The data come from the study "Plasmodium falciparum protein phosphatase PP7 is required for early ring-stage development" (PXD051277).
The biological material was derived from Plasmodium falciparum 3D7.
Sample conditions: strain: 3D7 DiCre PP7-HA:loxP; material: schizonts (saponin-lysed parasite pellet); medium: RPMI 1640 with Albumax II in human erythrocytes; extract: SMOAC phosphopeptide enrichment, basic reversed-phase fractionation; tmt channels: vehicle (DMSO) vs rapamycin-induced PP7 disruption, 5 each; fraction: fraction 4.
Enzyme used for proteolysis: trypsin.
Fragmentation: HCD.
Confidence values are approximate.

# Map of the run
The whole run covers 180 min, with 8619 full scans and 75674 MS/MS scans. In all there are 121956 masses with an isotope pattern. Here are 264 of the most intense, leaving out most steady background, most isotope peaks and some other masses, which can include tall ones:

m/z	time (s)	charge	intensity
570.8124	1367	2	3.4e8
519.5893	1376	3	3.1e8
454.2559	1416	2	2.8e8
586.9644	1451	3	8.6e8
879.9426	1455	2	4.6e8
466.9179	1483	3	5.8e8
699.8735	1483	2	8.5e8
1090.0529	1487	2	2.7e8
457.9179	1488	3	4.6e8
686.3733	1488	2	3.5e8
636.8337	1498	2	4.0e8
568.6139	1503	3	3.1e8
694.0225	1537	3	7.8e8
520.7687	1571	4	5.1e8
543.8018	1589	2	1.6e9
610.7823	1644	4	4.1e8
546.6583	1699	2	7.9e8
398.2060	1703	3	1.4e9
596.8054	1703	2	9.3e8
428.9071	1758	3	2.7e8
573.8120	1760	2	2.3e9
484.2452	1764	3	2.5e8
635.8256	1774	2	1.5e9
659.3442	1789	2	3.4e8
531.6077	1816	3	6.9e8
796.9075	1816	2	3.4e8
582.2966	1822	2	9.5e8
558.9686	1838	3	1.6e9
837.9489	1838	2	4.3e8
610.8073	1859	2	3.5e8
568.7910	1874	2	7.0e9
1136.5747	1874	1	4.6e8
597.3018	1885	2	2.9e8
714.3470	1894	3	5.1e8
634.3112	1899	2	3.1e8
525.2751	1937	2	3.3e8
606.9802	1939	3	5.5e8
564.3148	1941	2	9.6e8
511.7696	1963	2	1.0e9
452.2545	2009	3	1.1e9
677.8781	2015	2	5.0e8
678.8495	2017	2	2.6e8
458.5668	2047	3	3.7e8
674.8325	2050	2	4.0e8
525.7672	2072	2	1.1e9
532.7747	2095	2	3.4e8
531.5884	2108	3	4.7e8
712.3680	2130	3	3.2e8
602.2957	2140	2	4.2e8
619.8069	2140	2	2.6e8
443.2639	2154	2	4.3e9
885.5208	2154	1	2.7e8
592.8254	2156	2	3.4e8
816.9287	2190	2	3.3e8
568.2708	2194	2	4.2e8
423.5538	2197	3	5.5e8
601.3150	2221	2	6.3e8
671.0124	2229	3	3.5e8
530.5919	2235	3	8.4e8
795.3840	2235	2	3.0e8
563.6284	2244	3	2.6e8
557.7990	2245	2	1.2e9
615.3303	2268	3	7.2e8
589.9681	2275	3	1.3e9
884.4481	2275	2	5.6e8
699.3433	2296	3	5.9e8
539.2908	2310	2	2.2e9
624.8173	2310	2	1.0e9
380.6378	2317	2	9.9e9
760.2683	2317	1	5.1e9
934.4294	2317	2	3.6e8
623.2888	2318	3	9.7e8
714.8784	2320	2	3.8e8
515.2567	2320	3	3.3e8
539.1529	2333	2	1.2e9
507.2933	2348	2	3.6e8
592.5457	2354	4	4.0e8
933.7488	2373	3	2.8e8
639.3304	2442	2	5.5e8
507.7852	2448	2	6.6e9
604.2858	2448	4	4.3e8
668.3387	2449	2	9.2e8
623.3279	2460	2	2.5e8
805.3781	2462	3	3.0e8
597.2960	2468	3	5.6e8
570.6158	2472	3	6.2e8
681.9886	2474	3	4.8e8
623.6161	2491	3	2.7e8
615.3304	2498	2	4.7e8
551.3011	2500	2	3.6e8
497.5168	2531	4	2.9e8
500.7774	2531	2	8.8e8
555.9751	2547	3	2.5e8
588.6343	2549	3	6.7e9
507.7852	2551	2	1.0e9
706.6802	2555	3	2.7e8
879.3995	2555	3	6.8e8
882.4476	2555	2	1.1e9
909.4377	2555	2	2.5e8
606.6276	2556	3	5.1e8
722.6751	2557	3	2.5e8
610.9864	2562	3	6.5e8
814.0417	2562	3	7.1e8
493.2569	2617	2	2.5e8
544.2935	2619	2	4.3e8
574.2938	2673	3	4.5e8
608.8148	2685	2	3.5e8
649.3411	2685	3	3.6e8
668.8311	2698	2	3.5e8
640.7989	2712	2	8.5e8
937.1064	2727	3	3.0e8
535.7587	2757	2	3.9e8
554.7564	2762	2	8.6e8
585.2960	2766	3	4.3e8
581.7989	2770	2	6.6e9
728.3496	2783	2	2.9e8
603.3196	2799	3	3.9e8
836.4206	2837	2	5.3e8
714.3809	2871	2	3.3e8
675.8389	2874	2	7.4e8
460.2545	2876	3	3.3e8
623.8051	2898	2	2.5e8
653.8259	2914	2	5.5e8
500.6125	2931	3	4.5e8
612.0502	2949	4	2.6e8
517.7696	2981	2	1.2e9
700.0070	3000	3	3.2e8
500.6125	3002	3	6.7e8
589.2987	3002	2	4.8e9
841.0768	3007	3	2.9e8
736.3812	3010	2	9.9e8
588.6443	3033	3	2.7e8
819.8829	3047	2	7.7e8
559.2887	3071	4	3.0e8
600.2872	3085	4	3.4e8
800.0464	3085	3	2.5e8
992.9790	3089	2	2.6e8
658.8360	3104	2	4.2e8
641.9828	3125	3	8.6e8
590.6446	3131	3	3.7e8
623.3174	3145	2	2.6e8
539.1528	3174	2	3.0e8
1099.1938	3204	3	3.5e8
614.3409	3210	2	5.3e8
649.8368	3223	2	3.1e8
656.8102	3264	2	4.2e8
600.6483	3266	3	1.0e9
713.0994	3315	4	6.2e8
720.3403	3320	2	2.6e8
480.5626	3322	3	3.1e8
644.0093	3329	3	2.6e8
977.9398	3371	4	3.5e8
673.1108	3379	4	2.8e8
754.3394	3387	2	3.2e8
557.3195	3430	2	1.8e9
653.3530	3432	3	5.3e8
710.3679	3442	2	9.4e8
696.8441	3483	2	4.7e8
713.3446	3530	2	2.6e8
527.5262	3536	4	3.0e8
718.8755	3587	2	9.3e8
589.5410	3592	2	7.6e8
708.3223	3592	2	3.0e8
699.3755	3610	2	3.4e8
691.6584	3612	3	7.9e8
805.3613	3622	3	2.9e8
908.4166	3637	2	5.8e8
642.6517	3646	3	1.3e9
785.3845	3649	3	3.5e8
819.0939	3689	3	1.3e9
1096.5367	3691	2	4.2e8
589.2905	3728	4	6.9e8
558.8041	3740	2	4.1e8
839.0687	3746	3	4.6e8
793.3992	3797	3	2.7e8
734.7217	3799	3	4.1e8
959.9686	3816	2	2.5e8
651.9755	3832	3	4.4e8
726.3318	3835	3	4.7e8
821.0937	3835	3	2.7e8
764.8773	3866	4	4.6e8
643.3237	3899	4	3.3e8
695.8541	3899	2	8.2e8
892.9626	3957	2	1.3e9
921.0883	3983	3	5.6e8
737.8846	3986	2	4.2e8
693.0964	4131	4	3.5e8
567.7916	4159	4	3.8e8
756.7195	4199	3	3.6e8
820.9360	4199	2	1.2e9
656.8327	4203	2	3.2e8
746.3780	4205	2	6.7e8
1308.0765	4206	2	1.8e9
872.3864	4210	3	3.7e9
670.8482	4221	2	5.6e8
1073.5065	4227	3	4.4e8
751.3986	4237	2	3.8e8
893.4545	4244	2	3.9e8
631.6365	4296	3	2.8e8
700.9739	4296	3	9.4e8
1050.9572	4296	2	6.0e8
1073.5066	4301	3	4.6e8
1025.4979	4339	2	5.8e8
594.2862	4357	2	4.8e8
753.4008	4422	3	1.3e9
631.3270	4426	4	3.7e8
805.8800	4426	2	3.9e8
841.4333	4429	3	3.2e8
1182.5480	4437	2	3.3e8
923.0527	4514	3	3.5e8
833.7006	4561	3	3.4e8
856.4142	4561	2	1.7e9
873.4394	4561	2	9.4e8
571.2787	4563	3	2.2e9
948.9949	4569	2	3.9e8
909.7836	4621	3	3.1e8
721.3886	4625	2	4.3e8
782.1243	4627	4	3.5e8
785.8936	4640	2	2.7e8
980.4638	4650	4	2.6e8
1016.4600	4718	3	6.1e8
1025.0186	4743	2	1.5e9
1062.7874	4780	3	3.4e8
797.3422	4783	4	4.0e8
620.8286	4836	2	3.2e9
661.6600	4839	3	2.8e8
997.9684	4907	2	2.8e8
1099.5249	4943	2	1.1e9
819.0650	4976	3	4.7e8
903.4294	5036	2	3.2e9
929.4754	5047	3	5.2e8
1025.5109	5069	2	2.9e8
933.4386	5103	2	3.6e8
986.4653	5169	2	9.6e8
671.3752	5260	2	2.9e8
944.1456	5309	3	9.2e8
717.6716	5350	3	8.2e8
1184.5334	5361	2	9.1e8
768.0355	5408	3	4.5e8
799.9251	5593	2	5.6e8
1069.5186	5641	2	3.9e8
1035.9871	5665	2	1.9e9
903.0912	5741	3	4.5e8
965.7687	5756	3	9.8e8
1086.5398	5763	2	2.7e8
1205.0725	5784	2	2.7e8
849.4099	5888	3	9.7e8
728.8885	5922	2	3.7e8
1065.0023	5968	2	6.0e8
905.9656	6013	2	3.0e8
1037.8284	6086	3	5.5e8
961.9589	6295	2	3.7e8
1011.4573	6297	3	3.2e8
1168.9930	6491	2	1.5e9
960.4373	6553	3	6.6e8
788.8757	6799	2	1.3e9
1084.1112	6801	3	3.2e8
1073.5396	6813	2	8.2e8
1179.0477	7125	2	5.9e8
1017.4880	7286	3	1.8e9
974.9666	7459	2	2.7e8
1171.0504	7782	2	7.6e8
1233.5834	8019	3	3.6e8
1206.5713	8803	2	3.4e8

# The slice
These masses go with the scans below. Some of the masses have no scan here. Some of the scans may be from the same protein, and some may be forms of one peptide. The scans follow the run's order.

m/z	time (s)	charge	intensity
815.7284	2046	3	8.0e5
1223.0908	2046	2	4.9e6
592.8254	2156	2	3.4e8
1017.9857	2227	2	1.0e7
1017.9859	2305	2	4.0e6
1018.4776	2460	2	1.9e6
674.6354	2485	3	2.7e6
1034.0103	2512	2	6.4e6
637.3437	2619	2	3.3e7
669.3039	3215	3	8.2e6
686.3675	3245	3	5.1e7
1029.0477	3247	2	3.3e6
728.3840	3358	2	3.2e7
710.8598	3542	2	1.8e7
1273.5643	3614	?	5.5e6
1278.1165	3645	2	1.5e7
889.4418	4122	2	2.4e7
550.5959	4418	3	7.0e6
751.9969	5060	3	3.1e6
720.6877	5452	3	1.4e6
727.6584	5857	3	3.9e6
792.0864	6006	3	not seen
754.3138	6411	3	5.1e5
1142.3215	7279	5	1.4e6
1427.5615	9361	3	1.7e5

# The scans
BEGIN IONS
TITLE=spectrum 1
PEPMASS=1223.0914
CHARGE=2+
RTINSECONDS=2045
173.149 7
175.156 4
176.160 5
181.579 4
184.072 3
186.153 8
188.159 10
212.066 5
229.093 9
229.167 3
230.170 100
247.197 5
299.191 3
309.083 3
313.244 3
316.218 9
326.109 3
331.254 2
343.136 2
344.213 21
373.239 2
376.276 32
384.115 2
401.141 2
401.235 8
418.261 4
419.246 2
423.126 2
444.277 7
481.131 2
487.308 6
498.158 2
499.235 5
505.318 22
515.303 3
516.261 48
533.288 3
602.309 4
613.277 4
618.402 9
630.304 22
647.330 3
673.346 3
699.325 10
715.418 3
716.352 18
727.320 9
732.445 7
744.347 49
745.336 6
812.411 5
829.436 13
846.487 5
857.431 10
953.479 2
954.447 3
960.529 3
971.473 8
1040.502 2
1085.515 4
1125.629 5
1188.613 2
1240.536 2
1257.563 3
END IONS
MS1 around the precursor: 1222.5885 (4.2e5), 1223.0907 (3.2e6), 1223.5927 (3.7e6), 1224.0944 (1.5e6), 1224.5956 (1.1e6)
Peak assignments: 376.276 -> y1+ +K[+229.1629], 505.318 -> y2+ +E, 618.402 -> y3+ +I, 732.445 -> y4+ +N, 846.487 -> y5+ +N, 960.529 -> y6+ +N, 1188.613 -> y8+ +NN, 344.213 -> b1+ +[+229.1629]-N, 401.235 -> b2+ +G, 516.261 -> b3+ +D, 630.304 -> b4+ +N, 744.347 -> b5+ +N, 857.431 -> b6+ +I, 971.473 -> b7+ +N, 1085.515 -> b8+ +N, 1257.563 -> b10+ +GD, 487.308 -> y2-H2O+, 715.418 -> y4-NH3+, 499.235 -> b3-NH3+, 613.277 -> b4-NH3+, 727.320 -> b5-NH3+, 954.447 -> b7-NH3+, 1240.536 -> b10-NH3+, 316.218 -> a1+, 373.239 -> a2+, 602.309 -> a4+, 716.352 -> a5+, 829.436 -> a6+, 229.093 -> internal NN, 343.136 -> internal NNN, 401.141 -> internal GDNN, 230.170 -> whole tag
Ranking:
1) [+229.1629]-NGDNNINNGDNNNNNIEK[+229.1629], probability 99%
Protein: Protein kinase domain-containing protein (PF3D7_1321100, C0H5C8)

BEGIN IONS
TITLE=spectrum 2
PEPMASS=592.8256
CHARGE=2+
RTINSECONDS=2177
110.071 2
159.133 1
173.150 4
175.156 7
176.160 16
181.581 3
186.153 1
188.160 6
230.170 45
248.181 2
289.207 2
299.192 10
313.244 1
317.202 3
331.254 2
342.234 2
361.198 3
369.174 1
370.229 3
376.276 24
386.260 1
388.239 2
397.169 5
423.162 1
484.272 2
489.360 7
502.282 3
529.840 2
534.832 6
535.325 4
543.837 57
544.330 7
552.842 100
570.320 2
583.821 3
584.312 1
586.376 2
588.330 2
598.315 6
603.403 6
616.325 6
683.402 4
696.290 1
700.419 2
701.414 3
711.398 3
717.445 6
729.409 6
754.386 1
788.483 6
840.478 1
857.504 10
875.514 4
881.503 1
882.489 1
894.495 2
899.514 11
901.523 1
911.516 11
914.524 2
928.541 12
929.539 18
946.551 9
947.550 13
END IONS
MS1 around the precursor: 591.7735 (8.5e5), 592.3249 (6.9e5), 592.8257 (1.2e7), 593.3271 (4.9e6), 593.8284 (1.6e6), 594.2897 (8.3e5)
Peak assignments: -
Ranking: no peptide assigned

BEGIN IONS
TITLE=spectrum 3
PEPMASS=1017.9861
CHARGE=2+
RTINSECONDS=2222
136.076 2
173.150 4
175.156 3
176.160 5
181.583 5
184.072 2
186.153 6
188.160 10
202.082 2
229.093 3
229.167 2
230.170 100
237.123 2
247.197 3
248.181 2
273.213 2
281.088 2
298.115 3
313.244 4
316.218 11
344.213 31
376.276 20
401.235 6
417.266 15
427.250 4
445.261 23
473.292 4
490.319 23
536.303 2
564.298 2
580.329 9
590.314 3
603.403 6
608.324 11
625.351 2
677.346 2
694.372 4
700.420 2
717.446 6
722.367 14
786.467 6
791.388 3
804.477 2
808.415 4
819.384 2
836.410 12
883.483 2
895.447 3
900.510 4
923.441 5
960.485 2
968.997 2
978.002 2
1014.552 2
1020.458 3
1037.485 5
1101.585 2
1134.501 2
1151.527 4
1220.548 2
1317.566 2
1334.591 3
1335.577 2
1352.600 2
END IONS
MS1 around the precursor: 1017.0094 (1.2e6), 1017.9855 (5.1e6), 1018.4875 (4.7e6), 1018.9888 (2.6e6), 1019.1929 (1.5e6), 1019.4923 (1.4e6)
Peak assignments: 376.276 -> y1+ +K[+229.1629], 490.319 -> y2+ +N, 603.403 -> y3+ +I, 717.446 -> y4+ +N, 344.213 -> b1+ +[+229.1629]-N, 445.261 -> b2+ +T, 608.324 -> b3+ +Y, 722.367 -> b4+ +N, 836.410 -> b5+ +N, 923.441 -> b6+ +S, 1037.485 -> b7+ +N, 1151.527 -> b8+ +N, 473.292 -> y2-NH3+, 700.420 -> y4-NH3+, 786.467 -> y5-H3PO4+, 900.510 -> y6-H3PO4+, 1014.552 -> y7-H3PO4+, 1101.585 -> y8-H3PO4+, 427.250 -> b2-H2O+, 590.314 -> b3-H2O+, 819.384 -> b5-NH3+, 1020.458 -> b7-NH3+, 1134.501 -> b8-NH3+, 1220.548 -> b9-H3PO4+, 1334.591 -> b10-H3PO4+, 316.218 -> a1+, 417.266 -> a2+, 580.329 -> a3+, 694.372 -> a4+, 808.415 -> a5+, 895.447 -> a6+, 968.997 -> p-H3PO4++, 184.072 -> internal NS-H2O, 202.082 -> internal NS, 229.093 -> internal NN, 136.076 -> Imm-Y, 230.170 -> whole tag
Ranking:
1) [+229.1629]-NTYNNSNNS[+79.9663]NINK[+229.1629], probability 99%
Protein: Nuclear protein localization protein 4, putative (PF3D7_0507700, Q8I426)

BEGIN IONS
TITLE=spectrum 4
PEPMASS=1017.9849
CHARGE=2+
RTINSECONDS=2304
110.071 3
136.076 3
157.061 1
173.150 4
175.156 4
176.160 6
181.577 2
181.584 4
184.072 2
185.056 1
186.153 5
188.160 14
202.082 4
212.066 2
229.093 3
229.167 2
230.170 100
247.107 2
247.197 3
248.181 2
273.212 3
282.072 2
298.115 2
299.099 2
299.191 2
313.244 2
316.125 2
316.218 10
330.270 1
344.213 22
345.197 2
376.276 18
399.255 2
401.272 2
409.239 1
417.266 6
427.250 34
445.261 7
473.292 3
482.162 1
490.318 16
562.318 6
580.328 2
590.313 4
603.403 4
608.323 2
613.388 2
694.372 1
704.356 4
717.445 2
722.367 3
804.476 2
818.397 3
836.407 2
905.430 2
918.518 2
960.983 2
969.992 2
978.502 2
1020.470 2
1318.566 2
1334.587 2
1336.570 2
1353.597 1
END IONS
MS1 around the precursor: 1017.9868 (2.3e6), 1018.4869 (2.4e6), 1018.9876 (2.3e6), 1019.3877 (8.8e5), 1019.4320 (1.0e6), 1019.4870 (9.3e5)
Same precursor as scan 3. A modification may sit on another residue here, which would move the fragments between the two sites. Shared peaks include that scan's b2+, b3+, b4+, b5+, y1+, y2+, y3+ and y4+.
Peak assignments: 376.276 -> y1+ +K[+229.1629], 490.318 -> y2+ +N, 603.403 -> y3+ +I, 717.445 -> y4+ +N, 804.476 -> y5+ +S, 918.518 -> y6+ +N, 344.213 -> b1+ +[+229.1629]-N, 445.261 -> b2+ +T, 608.323 -> b3+ +Y, 722.367 -> b4+ +N, 836.407 -> b5+ +N, 473.292 -> y2-NH3+, 427.250 -> b2-H2O+, 590.313 -> b3-H2O+, 704.356 -> b4-H2O+, 818.397 -> b5-H2O+, 905.430 -> b6-H3PO4+, 1334.587 -> b10-H3PO4+, 316.218 -> a1+, 417.266 -> a2+, 580.328 -> a3+, 694.372 -> a4+, 184.072 -> internal NS-H2O, 202.082 -> internal NS, 229.093 -> internal NN, 298.115 -> internal NNS-H2O, 316.125 -> internal NNS, 136.076 -> Imm-Y, 230.170 -> whole tag
Ranking:
1) [+229.1629]-NTYNNS[+79.9663]NNSNINK[+229.1629], probability 99%
Protein: Nuclear protein localization protein 4, putative (PF3D7_0507700, Q8I426)

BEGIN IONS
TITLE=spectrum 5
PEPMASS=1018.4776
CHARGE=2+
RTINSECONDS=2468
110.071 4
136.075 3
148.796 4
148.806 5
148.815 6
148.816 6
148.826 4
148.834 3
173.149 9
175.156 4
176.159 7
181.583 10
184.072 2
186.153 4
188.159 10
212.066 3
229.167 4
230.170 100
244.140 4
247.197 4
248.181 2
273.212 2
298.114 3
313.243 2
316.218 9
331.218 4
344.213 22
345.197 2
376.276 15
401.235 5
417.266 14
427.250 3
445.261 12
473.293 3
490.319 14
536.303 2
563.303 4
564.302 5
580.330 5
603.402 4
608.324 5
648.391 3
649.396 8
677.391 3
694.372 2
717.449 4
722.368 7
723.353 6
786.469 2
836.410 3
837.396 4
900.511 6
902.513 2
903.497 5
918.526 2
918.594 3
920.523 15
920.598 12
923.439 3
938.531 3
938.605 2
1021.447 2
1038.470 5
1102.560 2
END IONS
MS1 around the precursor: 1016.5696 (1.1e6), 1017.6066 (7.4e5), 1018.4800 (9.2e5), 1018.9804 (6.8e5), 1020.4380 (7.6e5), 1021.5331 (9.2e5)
Against scan 3, this peptide measures about 0.98 Da heavier. Shared peaks include scan 3's b2+, b3+, b4+, b5+, y1+, y2+, y3+ and y4+.
Peak assignments: 376.276 -> y1+ +K[+229.1629], 490.319 -> y2+ +N, 603.402 -> y3+ +I, 717.449 -> y4+ +N, 918.526 -> y6+ +NS, 344.213 -> b1+ +[+229.1629]-N, 445.261 -> b2+ +T, 608.324 -> b3+ +Y, 722.368 -> b4+ +N, 836.410 -> b5+ +N, 473.293 -> y2-NH3+, 786.469 -> y5-H2O+, 900.511 -> y6-H2O+, 1102.560 -> y8-H3PO4+, 427.250 -> b2-H2O+, 316.218 -> a1+, 417.266 -> a2+, 580.330 -> a3+, 694.372 -> a4+, 136.075 -> Imm-Y, 230.170 -> whole tag
Ranking:
1) [+229.1629]-NTYNNS[+79.9663]N[+0.9840]NSNINK[+229.1629], probability 60%
2) [+229.1629]-NTYNN[+0.9840]S[+79.9663]NNSNINK[+229.1629], probability 10%
3) [+229.1629]-NTYN[+0.9840]NS[+79.9663]NNSNINK[+229.1629], probability 5%
4) [+229.1629]-NTYNNSNNS[+79.9663]NINK[+229.1629] via the M+1 peak, probability 5%
Protein: Nuclear protein localization protein 4, putative (PF3D7_0507700, Q8I426)

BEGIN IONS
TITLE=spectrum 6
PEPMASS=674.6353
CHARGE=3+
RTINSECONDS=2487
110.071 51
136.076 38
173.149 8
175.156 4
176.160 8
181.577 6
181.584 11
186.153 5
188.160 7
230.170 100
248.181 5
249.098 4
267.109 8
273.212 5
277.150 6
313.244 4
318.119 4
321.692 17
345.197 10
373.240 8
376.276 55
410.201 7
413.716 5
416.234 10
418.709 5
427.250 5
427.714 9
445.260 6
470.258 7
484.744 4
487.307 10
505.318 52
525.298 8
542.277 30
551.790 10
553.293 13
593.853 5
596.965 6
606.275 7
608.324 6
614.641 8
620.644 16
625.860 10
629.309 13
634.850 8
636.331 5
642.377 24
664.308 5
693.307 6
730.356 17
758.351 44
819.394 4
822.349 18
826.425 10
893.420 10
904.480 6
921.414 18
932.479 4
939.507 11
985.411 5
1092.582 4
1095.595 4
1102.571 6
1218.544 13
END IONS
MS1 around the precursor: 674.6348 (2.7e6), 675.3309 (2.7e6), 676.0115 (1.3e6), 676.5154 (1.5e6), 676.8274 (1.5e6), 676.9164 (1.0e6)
Peak assignments: 376.276 -> y1+ +K[+229.1629], 505.318 -> y2+ +E, 642.377 -> y3+ +H, 321.692 -> y3++, 606.275 -> b3+ +[+229.1629]-M[+15.9949]ND, 693.307 -> b4+ +S, 822.349 -> b5+ +E, 985.411 -> b6+ +Y, 487.307 -> y2-H2O+, 826.425 -> y5-H3PO4+, 413.716 -> y5-H3PO4++, 939.507 -> y6-H3PO4+, 470.258 -> y6-H3PO4++, 1102.571 -> y7-H3PO4+, 551.790 -> y7-H3PO4++, 427.250 -> b2-CH4SO+, 542.277 -> b3-CH4SO+, 629.309 -> b4-CH4SO+, 758.351 -> b5-CH4SO+, 921.414 -> b6-CH4SO+, 110.071 -> Imm-H, 136.076 -> Imm-Y, 230.170 -> whole tag
Ranking:
1) [+229.1629]-M[+15.9949]NDSEYIS[+79.9663]DHEK[+229.1629], probability 99%
Protein: diacylglycerol kinase (ATP) (PF3D7_0930500, Q8I2K9)

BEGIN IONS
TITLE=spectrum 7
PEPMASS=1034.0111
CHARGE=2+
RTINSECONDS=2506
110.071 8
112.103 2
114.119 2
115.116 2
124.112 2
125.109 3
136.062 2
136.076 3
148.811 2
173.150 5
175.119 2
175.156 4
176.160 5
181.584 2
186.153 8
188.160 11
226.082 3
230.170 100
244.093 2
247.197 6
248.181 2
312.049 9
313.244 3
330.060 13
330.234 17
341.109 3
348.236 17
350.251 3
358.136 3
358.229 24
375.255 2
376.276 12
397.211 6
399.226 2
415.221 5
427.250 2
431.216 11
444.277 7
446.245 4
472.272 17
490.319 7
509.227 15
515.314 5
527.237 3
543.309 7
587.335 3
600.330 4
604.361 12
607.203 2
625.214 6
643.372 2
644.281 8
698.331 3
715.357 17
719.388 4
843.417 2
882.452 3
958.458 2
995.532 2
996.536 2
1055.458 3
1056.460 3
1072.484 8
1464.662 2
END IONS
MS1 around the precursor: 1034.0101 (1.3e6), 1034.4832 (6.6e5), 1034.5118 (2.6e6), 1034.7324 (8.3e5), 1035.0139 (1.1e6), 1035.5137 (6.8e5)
Peak assignments: 376.276 -> y1+ +K[+229.1629], 490.319 -> y2+ +N, 604.361 -> y3+ +N, 719.388 -> y4+ +D, 882.452 -> y5+ +Y, 995.532 -> y6+ +L, 358.229 -> b1+ +[+229.1629]-Q, 472.272 -> b2+ +N, 543.309 -> b3+ +A, 600.330 -> b4+ +G, 715.357 -> b5+ +D, 843.417 -> b6+ +Q, 1072.484 -> b8+ +ND, 587.335 -> y3-NH3+, 698.331 -> b5-NH3+, 1055.458 -> b8-NH3+, 330.234 -> a1+, 444.277 -> a2+, 515.314 -> a3+, 244.093 -> internal AGD, 358.136 -> internal DQN, 136.076 -> Imm-Y, 230.170 -> whole tag, 996.536 -> y6+ M+1, 1056.460 -> b8-NH3+ M+1
Ranking:
1) [+229.1629]-QNAGDQNDLYDNNK[+229.1629], probability 99%
Protein: Protein kinase domain-containing protein (PF3D7_1321100, C0H5C8)

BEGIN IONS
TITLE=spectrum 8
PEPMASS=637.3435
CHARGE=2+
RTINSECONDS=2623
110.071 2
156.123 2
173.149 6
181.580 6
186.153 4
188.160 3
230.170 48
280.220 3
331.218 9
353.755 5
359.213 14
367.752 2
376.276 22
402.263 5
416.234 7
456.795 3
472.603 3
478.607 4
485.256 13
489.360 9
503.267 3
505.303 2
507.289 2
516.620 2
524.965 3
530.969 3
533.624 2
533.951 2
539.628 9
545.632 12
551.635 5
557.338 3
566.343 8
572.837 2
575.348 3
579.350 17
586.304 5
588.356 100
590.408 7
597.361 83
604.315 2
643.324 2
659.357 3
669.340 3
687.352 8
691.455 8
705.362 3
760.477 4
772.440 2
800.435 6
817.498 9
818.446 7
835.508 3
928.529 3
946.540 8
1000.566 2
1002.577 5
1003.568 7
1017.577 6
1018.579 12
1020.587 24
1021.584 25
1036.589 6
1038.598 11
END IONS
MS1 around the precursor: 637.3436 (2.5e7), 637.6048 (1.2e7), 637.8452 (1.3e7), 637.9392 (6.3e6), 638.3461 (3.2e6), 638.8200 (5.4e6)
Peak assignments: 376.276 -> y1+ +K[+229.1629], 489.360 -> y2+ +L, 590.408 -> y3+ +T, 691.455 -> y4+ +T, 359.213 -> b1+ +[+229.1629]-E, 416.234 -> b2+ +G, 760.477 -> y5-H3PO4+, 817.498 -> y6-H3PO4+, 485.256 -> b3-H3PO4+, 586.304 -> b4-H3PO4+, 687.352 -> b5-H3PO4+, 800.435 -> b6-H3PO4+, 331.218 -> a1+, 588.356 -> p-H3PO4++, 230.170 -> whole tag
Ranking:
1) [+229.1629]-EGS[+79.9663]TTLK[+229.1629], probability 80%
2) [+229.1629]-EGST[+79.9663]TLK[+229.1629], probability 15%
The fragments leave the site open.
Protein: Protein kinase domain-containing protein (PF3D7_1321100, C0H5C8)

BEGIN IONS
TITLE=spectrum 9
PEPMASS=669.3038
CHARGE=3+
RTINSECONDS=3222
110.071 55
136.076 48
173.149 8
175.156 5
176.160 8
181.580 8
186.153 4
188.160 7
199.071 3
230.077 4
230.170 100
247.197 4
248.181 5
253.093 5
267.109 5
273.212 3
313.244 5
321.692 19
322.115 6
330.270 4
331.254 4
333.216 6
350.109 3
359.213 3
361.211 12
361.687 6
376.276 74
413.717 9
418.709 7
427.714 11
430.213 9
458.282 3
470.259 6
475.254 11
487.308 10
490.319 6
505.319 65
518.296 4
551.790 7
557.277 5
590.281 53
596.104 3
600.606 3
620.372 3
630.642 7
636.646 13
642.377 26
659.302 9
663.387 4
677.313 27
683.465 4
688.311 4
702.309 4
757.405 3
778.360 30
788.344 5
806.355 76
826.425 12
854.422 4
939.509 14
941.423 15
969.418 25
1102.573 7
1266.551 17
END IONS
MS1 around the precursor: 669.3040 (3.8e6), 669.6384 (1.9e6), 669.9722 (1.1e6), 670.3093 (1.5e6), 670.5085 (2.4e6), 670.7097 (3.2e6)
Against scan 6, this peptide measures about 15.99 Da lighter. Shared peaks include that scan's y1+, y2+, y3+ and y3++. Shifted by that mass: that scan's b3+ to 590.281, b4+ to 677.313, b5+ to 806.355, b6+ to 969.418.
Peak assignments: 376.276 -> y1+ +K[+229.1629], 505.319 -> y2+ +E, 642.377 -> y3+ +H, 321.692 -> y3++, 757.405 -> y4+ +D, 361.211 -> b1+ +[+229.1629]-M, 475.254 -> b2+ +N, 590.281 -> b3+ +D, 677.313 -> b4+ +S, 806.355 -> b5+ +E, 969.418 -> b6+ +Y, 487.308 -> y2-H2O+, 826.425 -> y5-H3PO4+, 413.717 -> y5-H3PO4++, 939.509 -> y6-H3PO4+, 470.259 -> y6-H3PO4++, 1102.573 -> y7-H3PO4+, 551.790 -> y7-H3PO4++, 659.302 -> b4-H2O+, 788.344 -> b5-H2O+, 1266.551 -> b9-H3PO4+, 702.309 -> b10-H3PO4++, 333.216 -> a1+, 778.360 -> a5+, 941.423 -> a6+, 636.646 -> p-H3PO4+++, 230.077 -> internal ND, 253.093 -> internal DH, 267.109 -> internal HE, 110.071 -> Imm-H, 136.076 -> Imm-Y, 230.170 -> whole tag
Ranking:
1) [+229.1629]-MNDSEYIS[+79.9663]DHEK[+229.1629], probability 99%
Protein: diacylglycerol kinase (ATP) (PF3D7_0930500, Q8I2K9)

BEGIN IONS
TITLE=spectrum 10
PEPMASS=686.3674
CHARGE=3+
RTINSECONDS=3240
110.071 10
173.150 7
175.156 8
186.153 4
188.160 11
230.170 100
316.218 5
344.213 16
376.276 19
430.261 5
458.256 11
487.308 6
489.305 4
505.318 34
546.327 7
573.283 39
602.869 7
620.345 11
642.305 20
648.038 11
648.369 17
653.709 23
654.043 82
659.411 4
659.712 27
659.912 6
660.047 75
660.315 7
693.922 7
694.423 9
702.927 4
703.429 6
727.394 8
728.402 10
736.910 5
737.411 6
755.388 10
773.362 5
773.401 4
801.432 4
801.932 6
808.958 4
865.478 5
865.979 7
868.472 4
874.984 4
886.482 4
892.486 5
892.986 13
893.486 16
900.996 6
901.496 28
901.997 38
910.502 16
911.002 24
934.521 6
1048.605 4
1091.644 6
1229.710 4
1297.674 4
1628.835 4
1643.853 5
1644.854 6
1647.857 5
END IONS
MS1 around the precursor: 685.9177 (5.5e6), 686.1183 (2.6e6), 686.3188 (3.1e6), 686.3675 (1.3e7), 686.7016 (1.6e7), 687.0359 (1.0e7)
Peak assignments: 376.276 -> y1+ +K[+229.1629], 505.318 -> y2+ +E, 620.345 -> y3+ +D, 489.305 -> y4++ +K[+229.1629], 1091.644 -> y5+ +N, 546.327 -> y5++, 602.869 -> y6++ +I, 659.411 -> y7++ +I, 344.213 -> b1+ +[+229.1629]-N, 458.256 -> b2+ +N, 573.283 -> b3+ +D, 487.308 -> y2-H2O+, 693.922 -> y8-H3PO4++, 642.305 -> b4-H3PO4+, 755.388 -> b5-H3PO4+, 868.472 -> b6-H3PO4+, 316.218 -> a1+, 430.261 -> a2+, 653.709 -> p-H3PO4+++, 230.170 -> whole tag, 659.912 -> y7++ M+1, 694.423 -> y8-H3PO4++ M+1
Ranking:
1) [+229.1629]-NNDS[+79.9663]IINK[+229.1629]DEK[+229.1629], probability 99%
Protein: diacylglycerol kinase (ATP) (PF3D7_0930500, Q8I2K9)

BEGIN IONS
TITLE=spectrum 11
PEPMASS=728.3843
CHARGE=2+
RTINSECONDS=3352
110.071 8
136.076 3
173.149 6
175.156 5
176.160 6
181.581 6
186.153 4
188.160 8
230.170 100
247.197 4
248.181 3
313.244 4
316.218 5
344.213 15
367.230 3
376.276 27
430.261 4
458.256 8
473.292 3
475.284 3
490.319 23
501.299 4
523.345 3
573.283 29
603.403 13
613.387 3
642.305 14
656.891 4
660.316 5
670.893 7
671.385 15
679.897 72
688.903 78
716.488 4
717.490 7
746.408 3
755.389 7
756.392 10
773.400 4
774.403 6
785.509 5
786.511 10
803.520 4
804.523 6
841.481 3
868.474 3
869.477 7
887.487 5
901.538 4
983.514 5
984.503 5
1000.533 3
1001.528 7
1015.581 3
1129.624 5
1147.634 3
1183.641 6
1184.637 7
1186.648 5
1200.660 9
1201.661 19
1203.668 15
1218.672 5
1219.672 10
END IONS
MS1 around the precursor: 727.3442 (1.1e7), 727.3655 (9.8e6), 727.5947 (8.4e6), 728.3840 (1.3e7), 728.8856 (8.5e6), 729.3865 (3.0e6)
Against scan 10, the neutral mass is about 601.33 Da lighter. The peaks in common include scan 10's b1+, b2+, b3+ and y1+. Moved by the same mass: that scan's y5+ to 490.319 (y2+ here).
Peak assignments: 376.276 -> y1+ +K[+229.1629], 490.319 -> y2+ +N, 603.403 -> y3+ +I, 716.488 -> y4+ +I, 344.213 -> b1+ +[+229.1629]-N, 458.256 -> b2+ +N, 573.283 -> b3+ +D, 473.292 -> y2-NH3+, 785.509 -> y5-H3PO4+, 642.305 -> b4-H3PO4+, 755.389 -> b5-H3PO4+, 868.474 -> b6-H3PO4+, 316.218 -> a1+, 430.261 -> a2+, 230.170 -> whole tag
Ranking:
1) [+229.1629]-NNDS[+79.9663]IINK[+229.1629], probability 99%
Protein: diacylglycerol kinase (ATP) (PF3D7_0930500, Q8I2K9)

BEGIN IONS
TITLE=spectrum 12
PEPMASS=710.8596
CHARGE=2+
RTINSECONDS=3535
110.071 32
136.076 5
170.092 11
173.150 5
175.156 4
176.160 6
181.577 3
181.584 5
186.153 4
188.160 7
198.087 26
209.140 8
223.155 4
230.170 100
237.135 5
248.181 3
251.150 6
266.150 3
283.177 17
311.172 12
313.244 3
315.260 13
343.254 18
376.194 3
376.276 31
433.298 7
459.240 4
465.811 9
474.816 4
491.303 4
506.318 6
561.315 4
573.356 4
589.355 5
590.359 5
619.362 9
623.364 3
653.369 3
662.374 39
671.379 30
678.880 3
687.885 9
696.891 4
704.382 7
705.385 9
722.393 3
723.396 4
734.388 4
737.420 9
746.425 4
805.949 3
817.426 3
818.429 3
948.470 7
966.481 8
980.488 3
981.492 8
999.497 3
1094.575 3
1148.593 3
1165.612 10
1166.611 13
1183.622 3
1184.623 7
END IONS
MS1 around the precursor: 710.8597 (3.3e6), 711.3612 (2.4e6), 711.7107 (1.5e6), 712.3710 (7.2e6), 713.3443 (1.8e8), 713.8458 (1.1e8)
Peak assignments: 376.276 -> y1+ +K[+229.1629], 491.303 -> y2+ +D, 619.362 -> y3+ +Q, 734.388 -> y4+ +D, 343.254 -> b1+ +[+229.1629]-L, 506.318 -> b2+ +Y, 817.426 -> y5-H3PO4+, 980.488 -> y6-H3PO4+, 589.355 -> b3-H3PO4+, 704.382 -> b4-H3PO4+, 315.260 -> a1+, 136.076 -> Imm-Y, 230.170 -> whole tag
Ranking:
1) [+229.1629]-LYT[+79.9663]DQDK[+229.1629], probability 99%
Protein: diacylglycerol kinase (ATP) (PF3D7_0930500, Q8I2K9)

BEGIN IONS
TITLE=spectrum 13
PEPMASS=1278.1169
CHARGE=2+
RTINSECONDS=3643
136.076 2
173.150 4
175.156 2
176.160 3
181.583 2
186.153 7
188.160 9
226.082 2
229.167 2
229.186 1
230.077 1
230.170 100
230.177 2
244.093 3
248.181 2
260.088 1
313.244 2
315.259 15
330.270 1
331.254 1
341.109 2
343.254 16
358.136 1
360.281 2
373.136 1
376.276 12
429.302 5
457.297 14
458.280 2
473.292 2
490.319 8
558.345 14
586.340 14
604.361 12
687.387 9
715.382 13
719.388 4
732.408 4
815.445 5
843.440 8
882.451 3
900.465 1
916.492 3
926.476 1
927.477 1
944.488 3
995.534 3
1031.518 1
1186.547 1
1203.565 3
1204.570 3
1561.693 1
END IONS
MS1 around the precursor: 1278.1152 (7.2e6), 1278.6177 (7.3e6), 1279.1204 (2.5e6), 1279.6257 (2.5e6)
Peak assignments: 376.276 -> y1+ +K[+229.1629], 490.319 -> y2+ +N, 604.361 -> y3+ +N, 719.388 -> y4+ +D, 882.451 -> y5+ +Y, 995.534 -> y6+ +L, 343.254 -> b1+ +[+229.1629]-L, 457.297 -> b2+ +N, 586.340 -> b3+ +E, 715.382 -> b4+ +E, 843.440 -> b5+ +Q, 944.488 -> b6+ +T, 1031.518 -> b7+ +S, 1203.565 -> b9+ +GD, 473.292 -> y2-NH3+, 926.476 -> b6-H2O+, 1186.547 -> b9-NH3+, 315.259 -> a1+, 429.302 -> a2+, 558.345 -> a3+, 687.387 -> a4+, 815.445 -> a5+, 916.492 -> a6+, 226.082 -> internal NE-H2O, 230.077 -> internal ND, 244.093 -> internal NE, 260.088 -> internal SGD, 358.136 -> internal DQN, 373.136 -> internal NEE, 136.076 -> Imm-Y, 230.170 -> whole tag, 927.477 -> b6-H2O+ M+1, 1204.570 -> b9+ M+1
Ranking:
1) [+229.1629]-LNEEQTSGDQNDLYDNNK[+229.1629], probability 99%
Protein: Protein kinase domain-containing protein (PF3D7_1321100, C0H5C8)

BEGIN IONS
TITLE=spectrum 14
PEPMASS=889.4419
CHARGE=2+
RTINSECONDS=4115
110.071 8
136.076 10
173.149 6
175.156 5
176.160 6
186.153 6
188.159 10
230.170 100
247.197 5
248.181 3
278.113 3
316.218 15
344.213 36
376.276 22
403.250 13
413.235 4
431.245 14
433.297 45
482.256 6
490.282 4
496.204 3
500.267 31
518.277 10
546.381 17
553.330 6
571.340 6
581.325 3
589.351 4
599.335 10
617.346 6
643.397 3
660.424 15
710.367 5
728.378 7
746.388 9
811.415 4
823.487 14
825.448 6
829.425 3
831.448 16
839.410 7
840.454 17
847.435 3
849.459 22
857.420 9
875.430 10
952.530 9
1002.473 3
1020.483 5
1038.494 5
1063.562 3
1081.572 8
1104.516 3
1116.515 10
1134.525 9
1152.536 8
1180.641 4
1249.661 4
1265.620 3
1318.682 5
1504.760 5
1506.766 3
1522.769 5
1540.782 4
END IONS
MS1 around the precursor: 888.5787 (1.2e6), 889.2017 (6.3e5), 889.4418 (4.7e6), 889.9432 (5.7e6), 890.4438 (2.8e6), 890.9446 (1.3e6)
Peak assignments: 376.276 -> y1+ +K[+229.1629], 433.297 -> y2+ +G, 546.381 -> y3+ +I, 660.424 -> y4+ +N, 823.487 -> y5+ +Y, 952.530 -> y6+ +E, 1081.572 -> y7+ +E, 1180.641 -> y8+ +V, 344.213 -> b1+ +[+229.1629]-N, 431.245 -> b2+ +S, 643.397 -> y4-NH3+, 1063.562 -> y7-H2O+, 1249.661 -> y9-H3PO4+, 413.235 -> b2-H2O+, 500.267 -> b3-H3PO4+, 599.335 -> b4-H3PO4+, 728.378 -> b5-H3PO4+, 857.420 -> b6-H3PO4+, 1020.483 -> b7-H3PO4+, 1134.525 -> b8-H3PO4+, 316.218 -> a1+, 403.250 -> a2+, 840.454 -> p-H3PO4++, 278.113 -> internal YN, 136.076 -> Imm-Y, 230.170 -> whole tag
Ranking:
1) [+229.1629]-NSS[+79.9663]VEEYNIGK[+229.1629], probability 99%
Protein: Ribonuclease P protein subunit RPR2, putative (PF3D7_1327200, Q8IE34)

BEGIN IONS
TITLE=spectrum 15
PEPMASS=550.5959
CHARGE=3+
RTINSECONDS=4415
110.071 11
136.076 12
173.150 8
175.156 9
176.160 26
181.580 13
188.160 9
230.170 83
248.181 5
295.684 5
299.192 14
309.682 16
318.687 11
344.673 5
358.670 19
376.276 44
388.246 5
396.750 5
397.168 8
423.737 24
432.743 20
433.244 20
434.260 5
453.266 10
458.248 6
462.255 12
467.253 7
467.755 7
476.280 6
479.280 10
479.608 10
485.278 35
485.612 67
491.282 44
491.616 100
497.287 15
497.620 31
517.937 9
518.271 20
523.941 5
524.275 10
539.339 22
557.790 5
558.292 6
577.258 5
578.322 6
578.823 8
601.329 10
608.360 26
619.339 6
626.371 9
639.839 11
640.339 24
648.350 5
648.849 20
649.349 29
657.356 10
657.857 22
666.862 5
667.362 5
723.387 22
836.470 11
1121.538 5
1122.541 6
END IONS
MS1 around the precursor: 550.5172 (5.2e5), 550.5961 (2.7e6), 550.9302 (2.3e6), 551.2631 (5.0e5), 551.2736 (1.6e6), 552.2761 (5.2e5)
Peak assignments: 376.276 -> y1+ +K[+229.1629], 539.339 -> y2+ +Y, 397.168 -> b1+ +[+229.1629]-S[+79.9663], 358.670 -> b3++ +YR, 608.360 -> y3-H3PO4+, 344.673 -> y3-H2O++, 723.387 -> y4-H3PO4+, 836.470 -> y5-H3PO4+, 578.322 -> y7-H3PO4++, 462.255 -> b2-H3PO4+, 309.682 -> b3-H3PO4++, 423.737 -> b5-H3PO4++, 517.937 -> p-H3PO4+++, 136.076 -> Imm-Y, 230.170 -> whole tag, 578.823 -> y7-H3PO4++ M+1
Ranking:
1) [+229.1629]-S[+79.9663]YRLDS[+79.9663]YK[+229.1629], probability 99%
Protein: diacylglycerol kinase (ATP) (PF3D7_0930500, Q8I2K9)

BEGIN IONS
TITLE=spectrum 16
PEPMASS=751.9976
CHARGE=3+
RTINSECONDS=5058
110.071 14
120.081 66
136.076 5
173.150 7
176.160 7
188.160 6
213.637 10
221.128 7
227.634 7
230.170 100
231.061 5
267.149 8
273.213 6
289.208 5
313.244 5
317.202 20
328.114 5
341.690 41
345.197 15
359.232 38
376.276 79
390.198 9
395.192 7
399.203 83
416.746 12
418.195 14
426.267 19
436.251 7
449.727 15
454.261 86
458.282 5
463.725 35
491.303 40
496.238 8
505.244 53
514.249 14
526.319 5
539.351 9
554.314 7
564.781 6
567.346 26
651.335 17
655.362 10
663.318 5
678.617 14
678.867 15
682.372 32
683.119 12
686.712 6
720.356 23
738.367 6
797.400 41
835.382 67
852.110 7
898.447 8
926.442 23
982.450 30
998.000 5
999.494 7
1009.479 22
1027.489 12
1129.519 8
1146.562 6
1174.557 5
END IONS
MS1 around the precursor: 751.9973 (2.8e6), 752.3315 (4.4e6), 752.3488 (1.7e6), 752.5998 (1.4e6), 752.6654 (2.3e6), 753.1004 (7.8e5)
Peak assignments: 376.276 -> y1+ +K[+229.1629], 491.303 -> y2+ +D, 651.335 -> y3+ +C[+57.0215], 317.202 -> b1+ +[+229.1629]-S, 454.261 -> b2+ +H, 227.634 -> b2++, 567.346 -> b3+ +I, 682.372 -> b4+ +D, 341.690 -> b4++, 797.400 -> b5+ +D, 399.203 -> b5++, 926.442 -> b6+ +E, 463.725 -> b6++, 1027.489 -> b7+ +T, 514.249 -> b7++, 1174.557 -> b8+ +F, 720.356 -> y4-H3PO4+, 835.382 -> y5-H3PO4+, 418.195 -> y5-H3PO4++, 982.450 -> y6-H3PO4+, 1129.519 -> y7-H3PO4+, 436.251 -> b2-H2O+, 390.198 -> b5-H2O++, 1009.479 -> b7-H2O+, 505.244 -> b7-H2O++, 289.208 -> a1+, 426.267 -> a2+, 539.351 -> a3+, 898.447 -> a6+, 999.494 -> a7+, 1146.562 -> a8+, 231.061 -> internal DD, 110.071 -> Imm-H, 120.081 -> Imm-F, 230.170 -> whole tag
Ranking:
1) [+229.1629]-SHIDDETFFDS[+79.9663]C[+57.0215]DK[+229.1629], probability 99%
Protein: diacylglycerol kinase (ATP) (PF3D7_0930500, Q8I2K9)

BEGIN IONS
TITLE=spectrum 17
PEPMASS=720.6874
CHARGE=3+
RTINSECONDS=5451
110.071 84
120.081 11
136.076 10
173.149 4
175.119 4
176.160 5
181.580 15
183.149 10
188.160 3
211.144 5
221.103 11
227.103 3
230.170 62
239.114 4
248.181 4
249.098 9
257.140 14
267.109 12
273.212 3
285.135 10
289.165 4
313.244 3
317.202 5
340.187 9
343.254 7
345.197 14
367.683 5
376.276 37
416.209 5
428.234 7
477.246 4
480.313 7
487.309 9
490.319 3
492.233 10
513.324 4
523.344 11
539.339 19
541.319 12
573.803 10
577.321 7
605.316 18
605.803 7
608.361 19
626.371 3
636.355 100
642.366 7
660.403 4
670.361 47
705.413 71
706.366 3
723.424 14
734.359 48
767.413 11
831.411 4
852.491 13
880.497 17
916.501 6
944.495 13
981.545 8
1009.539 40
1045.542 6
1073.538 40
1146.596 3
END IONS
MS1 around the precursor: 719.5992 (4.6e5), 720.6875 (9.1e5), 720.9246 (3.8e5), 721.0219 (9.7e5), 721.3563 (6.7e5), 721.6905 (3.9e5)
Peak assignments: 376.276 -> y1+ +K[+229.1629], 539.339 -> y2+ +Y, 345.197 -> b1+ +[+229.1629]-D, 492.233 -> b2+ +M[+15.9949], 605.316 -> b3+ +I, 734.359 -> b4+ +E, 831.411 -> b5+ +P, 944.495 -> b6+ +I, 1073.538 -> b7+ +E, 605.803 -> b8++ +H, 608.361 -> y3-H3PO4+, 705.413 -> y4-H3PO4+, 428.234 -> b2-CH4SO+, 541.319 -> b3-CH4SO+, 670.361 -> b4-CH4SO+, 767.413 -> b5-CH4SO+, 880.497 -> b6-CH4SO+, 1009.539 -> b7-CH4SO+, 1146.596 -> b8-CH4SO+, 317.202 -> a1+, 577.321 -> a3+, 706.366 -> a4+, 916.501 -> a6+, 1045.542 -> a7+, 183.149 -> internal PI-CO, 211.144 -> internal PI, 227.103 -> internal EP, 239.114 -> internal EH-CO, 249.098 -> internal EH-H2O, 257.140 -> internal HF-CO, 267.109 -> internal EH, 285.135 -> internal HF, 340.187 -> internal IEP, 477.246 -> internal PIEH, 110.071 -> Imm-H, 120.081 -> Imm-F, 136.076 -> Imm-Y, 230.170 -> whole tag
Ranking:
1) [+229.1629]-DM[+15.9949]IEPIEHFPS[+79.9663]YK[+229.1629], probability 99%
Protein: diacylglycerol kinase (ATP) (PF3D7_0930500, Q8I2K9)

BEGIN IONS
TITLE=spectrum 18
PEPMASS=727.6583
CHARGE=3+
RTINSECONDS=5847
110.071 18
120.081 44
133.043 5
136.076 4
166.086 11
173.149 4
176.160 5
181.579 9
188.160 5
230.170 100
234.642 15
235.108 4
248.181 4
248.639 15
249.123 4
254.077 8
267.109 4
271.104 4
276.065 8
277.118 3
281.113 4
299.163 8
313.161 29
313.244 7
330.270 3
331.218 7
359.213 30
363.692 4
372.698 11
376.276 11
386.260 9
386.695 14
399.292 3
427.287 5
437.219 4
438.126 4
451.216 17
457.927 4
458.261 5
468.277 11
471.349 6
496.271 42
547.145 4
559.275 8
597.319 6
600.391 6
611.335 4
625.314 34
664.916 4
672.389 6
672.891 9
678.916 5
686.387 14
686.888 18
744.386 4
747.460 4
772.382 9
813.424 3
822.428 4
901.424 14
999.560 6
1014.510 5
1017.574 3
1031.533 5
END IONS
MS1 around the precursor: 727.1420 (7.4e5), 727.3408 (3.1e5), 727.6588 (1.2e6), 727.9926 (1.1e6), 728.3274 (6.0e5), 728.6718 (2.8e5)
Peak assignments: 166.086 -> y1+ +F, 281.113 -> y2+ +D, 359.213 -> b1+ +[+229.1629]-E, 496.271 -> b2+ +H, 248.639 -> b2++, 625.314 -> b3+ +E, 313.161 -> b3++, 772.382 -> b4+ +F, 386.695 -> b4++, 901.424 -> b5+ +E, 451.216 -> b5++, 1014.510 -> b6+ +L, 686.387 -> b7++ +K[+229.1629], 331.218 -> a1+, 468.277 -> a2+, 597.319 -> a3+, 744.386 -> a4+, 249.123 -> internal EF-CO, 267.109 -> internal HE, 276.065 -> internal DC[+57.0215], 277.118 -> internal EF, 471.349 -> internal LK[+229.1629], 600.391 -> internal ELK[+229.1629], 747.460 -> internal FELK[+229.1629], 110.071 -> Imm-H, 120.081 -> Imm-F, 133.043 -> Imm-C(cam), 230.170 -> whole tag, 686.888 -> b7++ M+1
Ranking:
1) [+229.1629]-EHEFELK[+229.1629]SS[+79.9663]DC[+57.0215]DF, probability 65%
2) [+229.1629]-EHEFELK[+229.1629]S[+79.9663]SDC[+57.0215]DF, probability 35%
The fragments leave the site open.
Protein: Protein yippee-like (PF3D7_0925600, Q8I2Q2)

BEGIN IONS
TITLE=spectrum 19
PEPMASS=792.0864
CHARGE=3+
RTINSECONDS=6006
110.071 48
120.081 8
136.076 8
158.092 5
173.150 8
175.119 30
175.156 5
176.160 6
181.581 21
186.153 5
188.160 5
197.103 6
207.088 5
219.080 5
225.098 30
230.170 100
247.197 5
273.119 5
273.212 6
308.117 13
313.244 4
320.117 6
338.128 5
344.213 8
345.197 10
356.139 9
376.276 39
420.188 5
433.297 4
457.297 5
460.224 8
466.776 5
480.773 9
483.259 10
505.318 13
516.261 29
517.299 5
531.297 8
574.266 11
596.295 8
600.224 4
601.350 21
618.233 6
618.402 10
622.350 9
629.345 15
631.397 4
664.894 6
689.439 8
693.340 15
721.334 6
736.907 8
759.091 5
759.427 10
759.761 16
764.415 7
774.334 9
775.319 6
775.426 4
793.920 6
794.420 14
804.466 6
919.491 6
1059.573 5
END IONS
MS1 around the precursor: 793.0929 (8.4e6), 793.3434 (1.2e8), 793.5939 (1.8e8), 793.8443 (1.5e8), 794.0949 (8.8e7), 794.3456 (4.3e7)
Peak assignments: 376.276 -> y1+ +K[+229.1629], 505.318 -> y2+ +E, 618.402 -> y3+ +L, 689.439 -> y4+ +A, 804.466 -> y5+ +D, 919.491 -> y6+ +D, 345.197 -> b1+ +[+229.1629]-D, 480.773 -> b4++ +K[+229.1629]EE, 531.297 -> b5++ +T, 622.350 -> b7-H3PO4++, 793.920 -> b10-H3PO4++, 759.091 -> p-H3PO4+++, 230.170 -> whole tag, 759.427 -> p-H3PO4+++ M+1, 759.761 -> p-H3PO4+++ M+2, 794.420 -> b10-H3PO4++ M+1
Ranking:
1) [+229.1629]-DK[+229.1629]EETIS[+79.9663]IDDALEK[+229.1629] via the M+1 peak, probability 90%
2) [+229.1629]-DK[+229.1629]EET[+79.9663]ISIDDALEK[+229.1629] via the M+1 peak, probability 10%
The fragments leave the site open.
Protein: Protein kinase domain-containing protein (PF3D7_1321100, C0H5C8)

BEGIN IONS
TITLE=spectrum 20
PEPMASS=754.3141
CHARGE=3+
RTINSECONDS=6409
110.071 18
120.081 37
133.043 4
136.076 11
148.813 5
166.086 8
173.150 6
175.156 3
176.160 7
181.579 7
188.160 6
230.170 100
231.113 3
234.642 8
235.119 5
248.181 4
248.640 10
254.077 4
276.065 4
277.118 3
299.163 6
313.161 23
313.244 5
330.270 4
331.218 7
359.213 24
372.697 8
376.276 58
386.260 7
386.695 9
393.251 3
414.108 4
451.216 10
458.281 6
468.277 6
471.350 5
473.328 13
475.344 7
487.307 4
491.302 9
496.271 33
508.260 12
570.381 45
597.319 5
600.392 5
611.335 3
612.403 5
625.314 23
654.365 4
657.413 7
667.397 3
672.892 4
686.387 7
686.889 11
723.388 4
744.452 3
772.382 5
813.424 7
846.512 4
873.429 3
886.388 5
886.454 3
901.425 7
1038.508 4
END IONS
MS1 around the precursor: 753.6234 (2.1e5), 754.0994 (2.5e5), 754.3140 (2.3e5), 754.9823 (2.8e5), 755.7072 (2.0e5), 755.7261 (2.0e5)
Peak assignments: 166.086 -> y1+ +F, 359.213 -> b1+ +[+229.1629]-E, 496.271 -> b2+ +H, 248.640 -> b2++, 625.314 -> b3+ +E, 313.161 -> b3++, 772.382 -> b4+ +F, 386.695 -> b4++, 901.425 -> b5+ +E, 451.216 -> b5++, 686.387 -> b7++ +LK[+229.1629], 331.218 -> a1+, 468.277 -> a2+, 597.319 -> a3+, 873.429 -> a5+, 600.392 -> internal ELK[+229.1629], 110.071 -> Imm-H, 120.081 -> Imm-F, 133.043 -> Imm-C(cam), 230.170 -> whole tag, 686.889 -> b7++ M+1
Ranking:
1) [+229.1629]-EHEFELK[+229.1629]S[+79.9663]S[+79.9663]DC[+57.0215]DF, probability 99%
Protein: Protein yippee-like (PF3D7_0925600, Q8I2Q2)

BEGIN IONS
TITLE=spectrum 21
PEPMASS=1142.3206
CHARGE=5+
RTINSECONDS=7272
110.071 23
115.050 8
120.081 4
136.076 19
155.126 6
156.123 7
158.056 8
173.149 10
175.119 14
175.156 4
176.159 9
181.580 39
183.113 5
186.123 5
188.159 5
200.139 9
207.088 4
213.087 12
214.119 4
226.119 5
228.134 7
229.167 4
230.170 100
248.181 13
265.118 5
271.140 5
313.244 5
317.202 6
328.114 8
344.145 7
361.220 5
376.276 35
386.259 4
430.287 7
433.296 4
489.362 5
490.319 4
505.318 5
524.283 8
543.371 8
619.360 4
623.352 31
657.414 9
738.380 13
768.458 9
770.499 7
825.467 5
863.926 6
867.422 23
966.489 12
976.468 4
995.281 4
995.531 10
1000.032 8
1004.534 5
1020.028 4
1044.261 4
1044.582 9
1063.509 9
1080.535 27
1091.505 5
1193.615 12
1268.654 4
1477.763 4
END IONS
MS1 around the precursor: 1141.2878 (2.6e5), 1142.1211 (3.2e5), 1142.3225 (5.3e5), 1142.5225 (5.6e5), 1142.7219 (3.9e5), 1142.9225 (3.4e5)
Peak assignments: -
Ranking: no confident match

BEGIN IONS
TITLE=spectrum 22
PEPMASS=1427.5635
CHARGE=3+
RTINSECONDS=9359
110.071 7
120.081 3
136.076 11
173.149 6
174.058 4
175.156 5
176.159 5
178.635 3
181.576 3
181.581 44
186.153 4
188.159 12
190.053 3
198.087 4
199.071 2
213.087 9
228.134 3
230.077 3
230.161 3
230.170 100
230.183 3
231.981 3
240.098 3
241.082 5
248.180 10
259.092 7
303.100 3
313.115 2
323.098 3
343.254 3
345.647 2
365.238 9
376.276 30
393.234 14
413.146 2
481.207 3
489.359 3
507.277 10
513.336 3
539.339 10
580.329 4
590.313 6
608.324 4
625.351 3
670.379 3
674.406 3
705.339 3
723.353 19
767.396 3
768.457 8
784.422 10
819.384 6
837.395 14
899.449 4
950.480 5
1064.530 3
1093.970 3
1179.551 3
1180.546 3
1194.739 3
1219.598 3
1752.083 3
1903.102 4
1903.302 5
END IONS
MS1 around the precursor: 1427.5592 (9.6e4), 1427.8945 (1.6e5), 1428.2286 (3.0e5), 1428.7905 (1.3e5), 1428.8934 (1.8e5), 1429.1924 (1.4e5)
Peak assignments: 376.276 -> y1+ +K[+229.1629], 539.339 -> y2+ +Y, 670.379 -> y3+ +M, 784.422 -> y4+ +N, 899.449 -> y5+ +D, 393.234 -> b1+ +[+229.1629]-Y, 507.277 -> b2+ +N, 608.324 -> b3+ +T, 723.353 -> b4+ +D, 837.395 -> b5+ +N, 950.480 -> b6+ +I, 1064.530 -> b7+ +N, 1179.551 -> b8+ +D, 767.396 -> y4-NH3+, 590.313 -> b3-H2O+, 705.339 -> b4-H2O+, 819.384 -> b5-H2O+, 365.238 -> a1+, 580.329 -> a3+, 120.081 -> Imm-F, 136.076 -> Imm-Y, 230.170 -> whole tag, 1180.546 -> b8+ M+1
Ranking:
1) [+229.1629]-YNTDNINDNS[+79.9663]FES[+79.9663]YS[+79.9663]SGTNIY[+79.9663]NRYDNMYK[+229.1629], probability 10%
2) [+229.1629]-YNTDNINDNS[+79.9663]FES[+79.9663]YS[+79.9663]S[+79.9663]GTNIYNRYDNMYK[+229.1629], probability 5%
3) [+229.1629]-YNTDNINDNS[+79.9663]FES[+79.9663]Y[+79.9663]SSGTNIY[+79.9663]NRYDNMYK[+229.1629], probability 5%
4) [+229.1629]-YNTDNINDNS[+79.9663]FESY[+79.9663]S[+79.9663]SGTNIY[+79.9663]NRYDNMYK[+229.1629], probability 5%
The fragments leave the site open.
Protein: diacylglycerol kinase (ATP) (PF3D7_0930500, Q8I2K9), if the peptide is right

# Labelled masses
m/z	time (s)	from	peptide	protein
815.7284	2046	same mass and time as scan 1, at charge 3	[+229.1629]-NGDNNINNGDNNNNNIEK[+229.1629]	Protein kinase domain-containing protein (C0H5C8)
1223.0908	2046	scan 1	[+229.1629]-NGDNNINNGDNNNNNIEK[+229.1629]	Protein kinase domain-containing protein (C0H5C8)
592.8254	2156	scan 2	unknown	-
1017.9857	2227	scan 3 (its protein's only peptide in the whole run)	[+229.1629]-NTYNNSNNS[+79.9663]NINK[+229.1629]	Nuclear protein localization protein 4, putative (Q8I426) (rests on one peptide)
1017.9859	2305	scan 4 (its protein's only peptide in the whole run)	[+229.1629]-NTYNNS[+79.9663]NNSNINK[+229.1629]	Nuclear protein localization protein 4, putative (Q8I426) (rests on one peptide)
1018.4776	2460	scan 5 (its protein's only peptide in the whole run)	[+229.1629]-NTYNNS[+79.9663]N[+0.9840]NSNINK[+229.1629] (modification uncertain)	Nuclear protein localization protein 4, putative (Q8I426) (rests on one peptide)
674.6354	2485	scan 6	[+229.1629]-M[+15.9949]NDSEYIS[+79.9663]DHEK[+229.1629]	diacylglycerol kinase (ATP) (Q8I2K9)
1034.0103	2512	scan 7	[+229.1629]-QNAGDQNDLYDNNK[+229.1629]	Protein kinase domain-containing protein (C0H5C8)
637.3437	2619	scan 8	[+229.1629]-EGS[+79.9663]TTLK[+229.1629] (site uncertain)	Protein kinase domain-containing protein (C0H5C8)
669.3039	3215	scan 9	[+229.1629]-MNDSEYIS[+79.9663]DHEK[+229.1629]	diacylglycerol kinase (ATP) (Q8I2K9)
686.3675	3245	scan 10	[+229.1629]-NNDS[+79.9663]IINK[+229.1629]DEK[+229.1629]	diacylglycerol kinase (ATP) (Q8I2K9)
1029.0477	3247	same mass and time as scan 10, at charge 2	[+229.1629]-NNDS[+79.9663]IINK[+229.1629]DEK[+229.1629]	diacylglycerol kinase (ATP) (Q8I2K9)
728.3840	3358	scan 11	[+229.1629]-NNDS[+79.9663]IINK[+229.1629]	diacylglycerol kinase (ATP) (Q8I2K9)
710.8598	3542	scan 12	[+229.1629]-LYT[+79.9663]DQDK[+229.1629]	diacylglycerol kinase (ATP) (Q8I2K9)
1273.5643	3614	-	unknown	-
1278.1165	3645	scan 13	[+229.1629]-LNEEQTSGDQNDLYDNNK[+229.1629]	Protein kinase domain-containing protein (C0H5C8)
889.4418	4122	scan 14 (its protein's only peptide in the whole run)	[+229.1629]-NSS[+79.9663]VEEYNIGK[+229.1629]	Ribonuclease P protein subunit RPR2, putative (Q8IE34) (rests on one peptide)
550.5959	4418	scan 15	[+229.1629]-S[+79.9663]YRLDS[+79.9663]YK[+229.1629]	diacylglycerol kinase (ATP) (Q8I2K9)
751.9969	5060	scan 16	[+229.1629]-SHIDDETFFDS[+79.9663]C[+57.0215]DK[+229.1629]	diacylglycerol kinase (ATP) (Q8I2K9)
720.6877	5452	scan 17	[+229.1629]-DM[+15.9949]IEPIEHFPS[+79.9663]YK[+229.1629]	diacylglycerol kinase (ATP) (Q8I2K9)
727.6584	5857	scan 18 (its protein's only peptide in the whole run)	[+229.1629]-EHEFELK[+229.1629]SS[+79.9663]DC[+57.0215]DF (site uncertain)	Protein yippee-like (Q8I2Q2) (rests on one peptide)
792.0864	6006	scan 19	[+229.1629]-DK[+229.1629]EETIS[+79.9663]IDDALEK[+229.1629] via the M+1 peak (site uncertain)	Protein kinase domain-containing protein (C0H5C8)
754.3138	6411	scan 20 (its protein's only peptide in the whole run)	[+229.1629]-EHEFELK[+229.1629]S[+79.9663]S[+79.9663]DC[+57.0215]DF	Protein yippee-like (Q8I2Q2) (rests on one peptide)
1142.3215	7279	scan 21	unknown	-
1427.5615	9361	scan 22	[+229.1629]-YNTDNINDNS[+79.9663]FES[+79.9663]YS[+79.9663]SGTNIY[+79.9663]NRYDNMYK[+229.1629] (only a guess)	diacylglycerol kinase (ATP) (Q8I2K9), if the peptide is right

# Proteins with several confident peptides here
- Scans 1, 7, 8, 13 and 19: 5 peptides of Protein kinase domain-containing protein (PF3D7_1321100, C0H5C8). These scans cover residues 940-946, 1009-1026, 1138-1165 and 2430-2447 of its 3447 residues.
- Scans 6, 9, 10, 11, 12, 15, 16 and 17: 7 peptides of diacylglycerol kinase (ATP) (PF3D7_0930500, Q8I2K9). These scans cover residues 319-331, 899-912, 1127-1138, 1162-1172, 1203-1209 and 1257-1264 of its 1360 residues. Scan 22 may belong here too.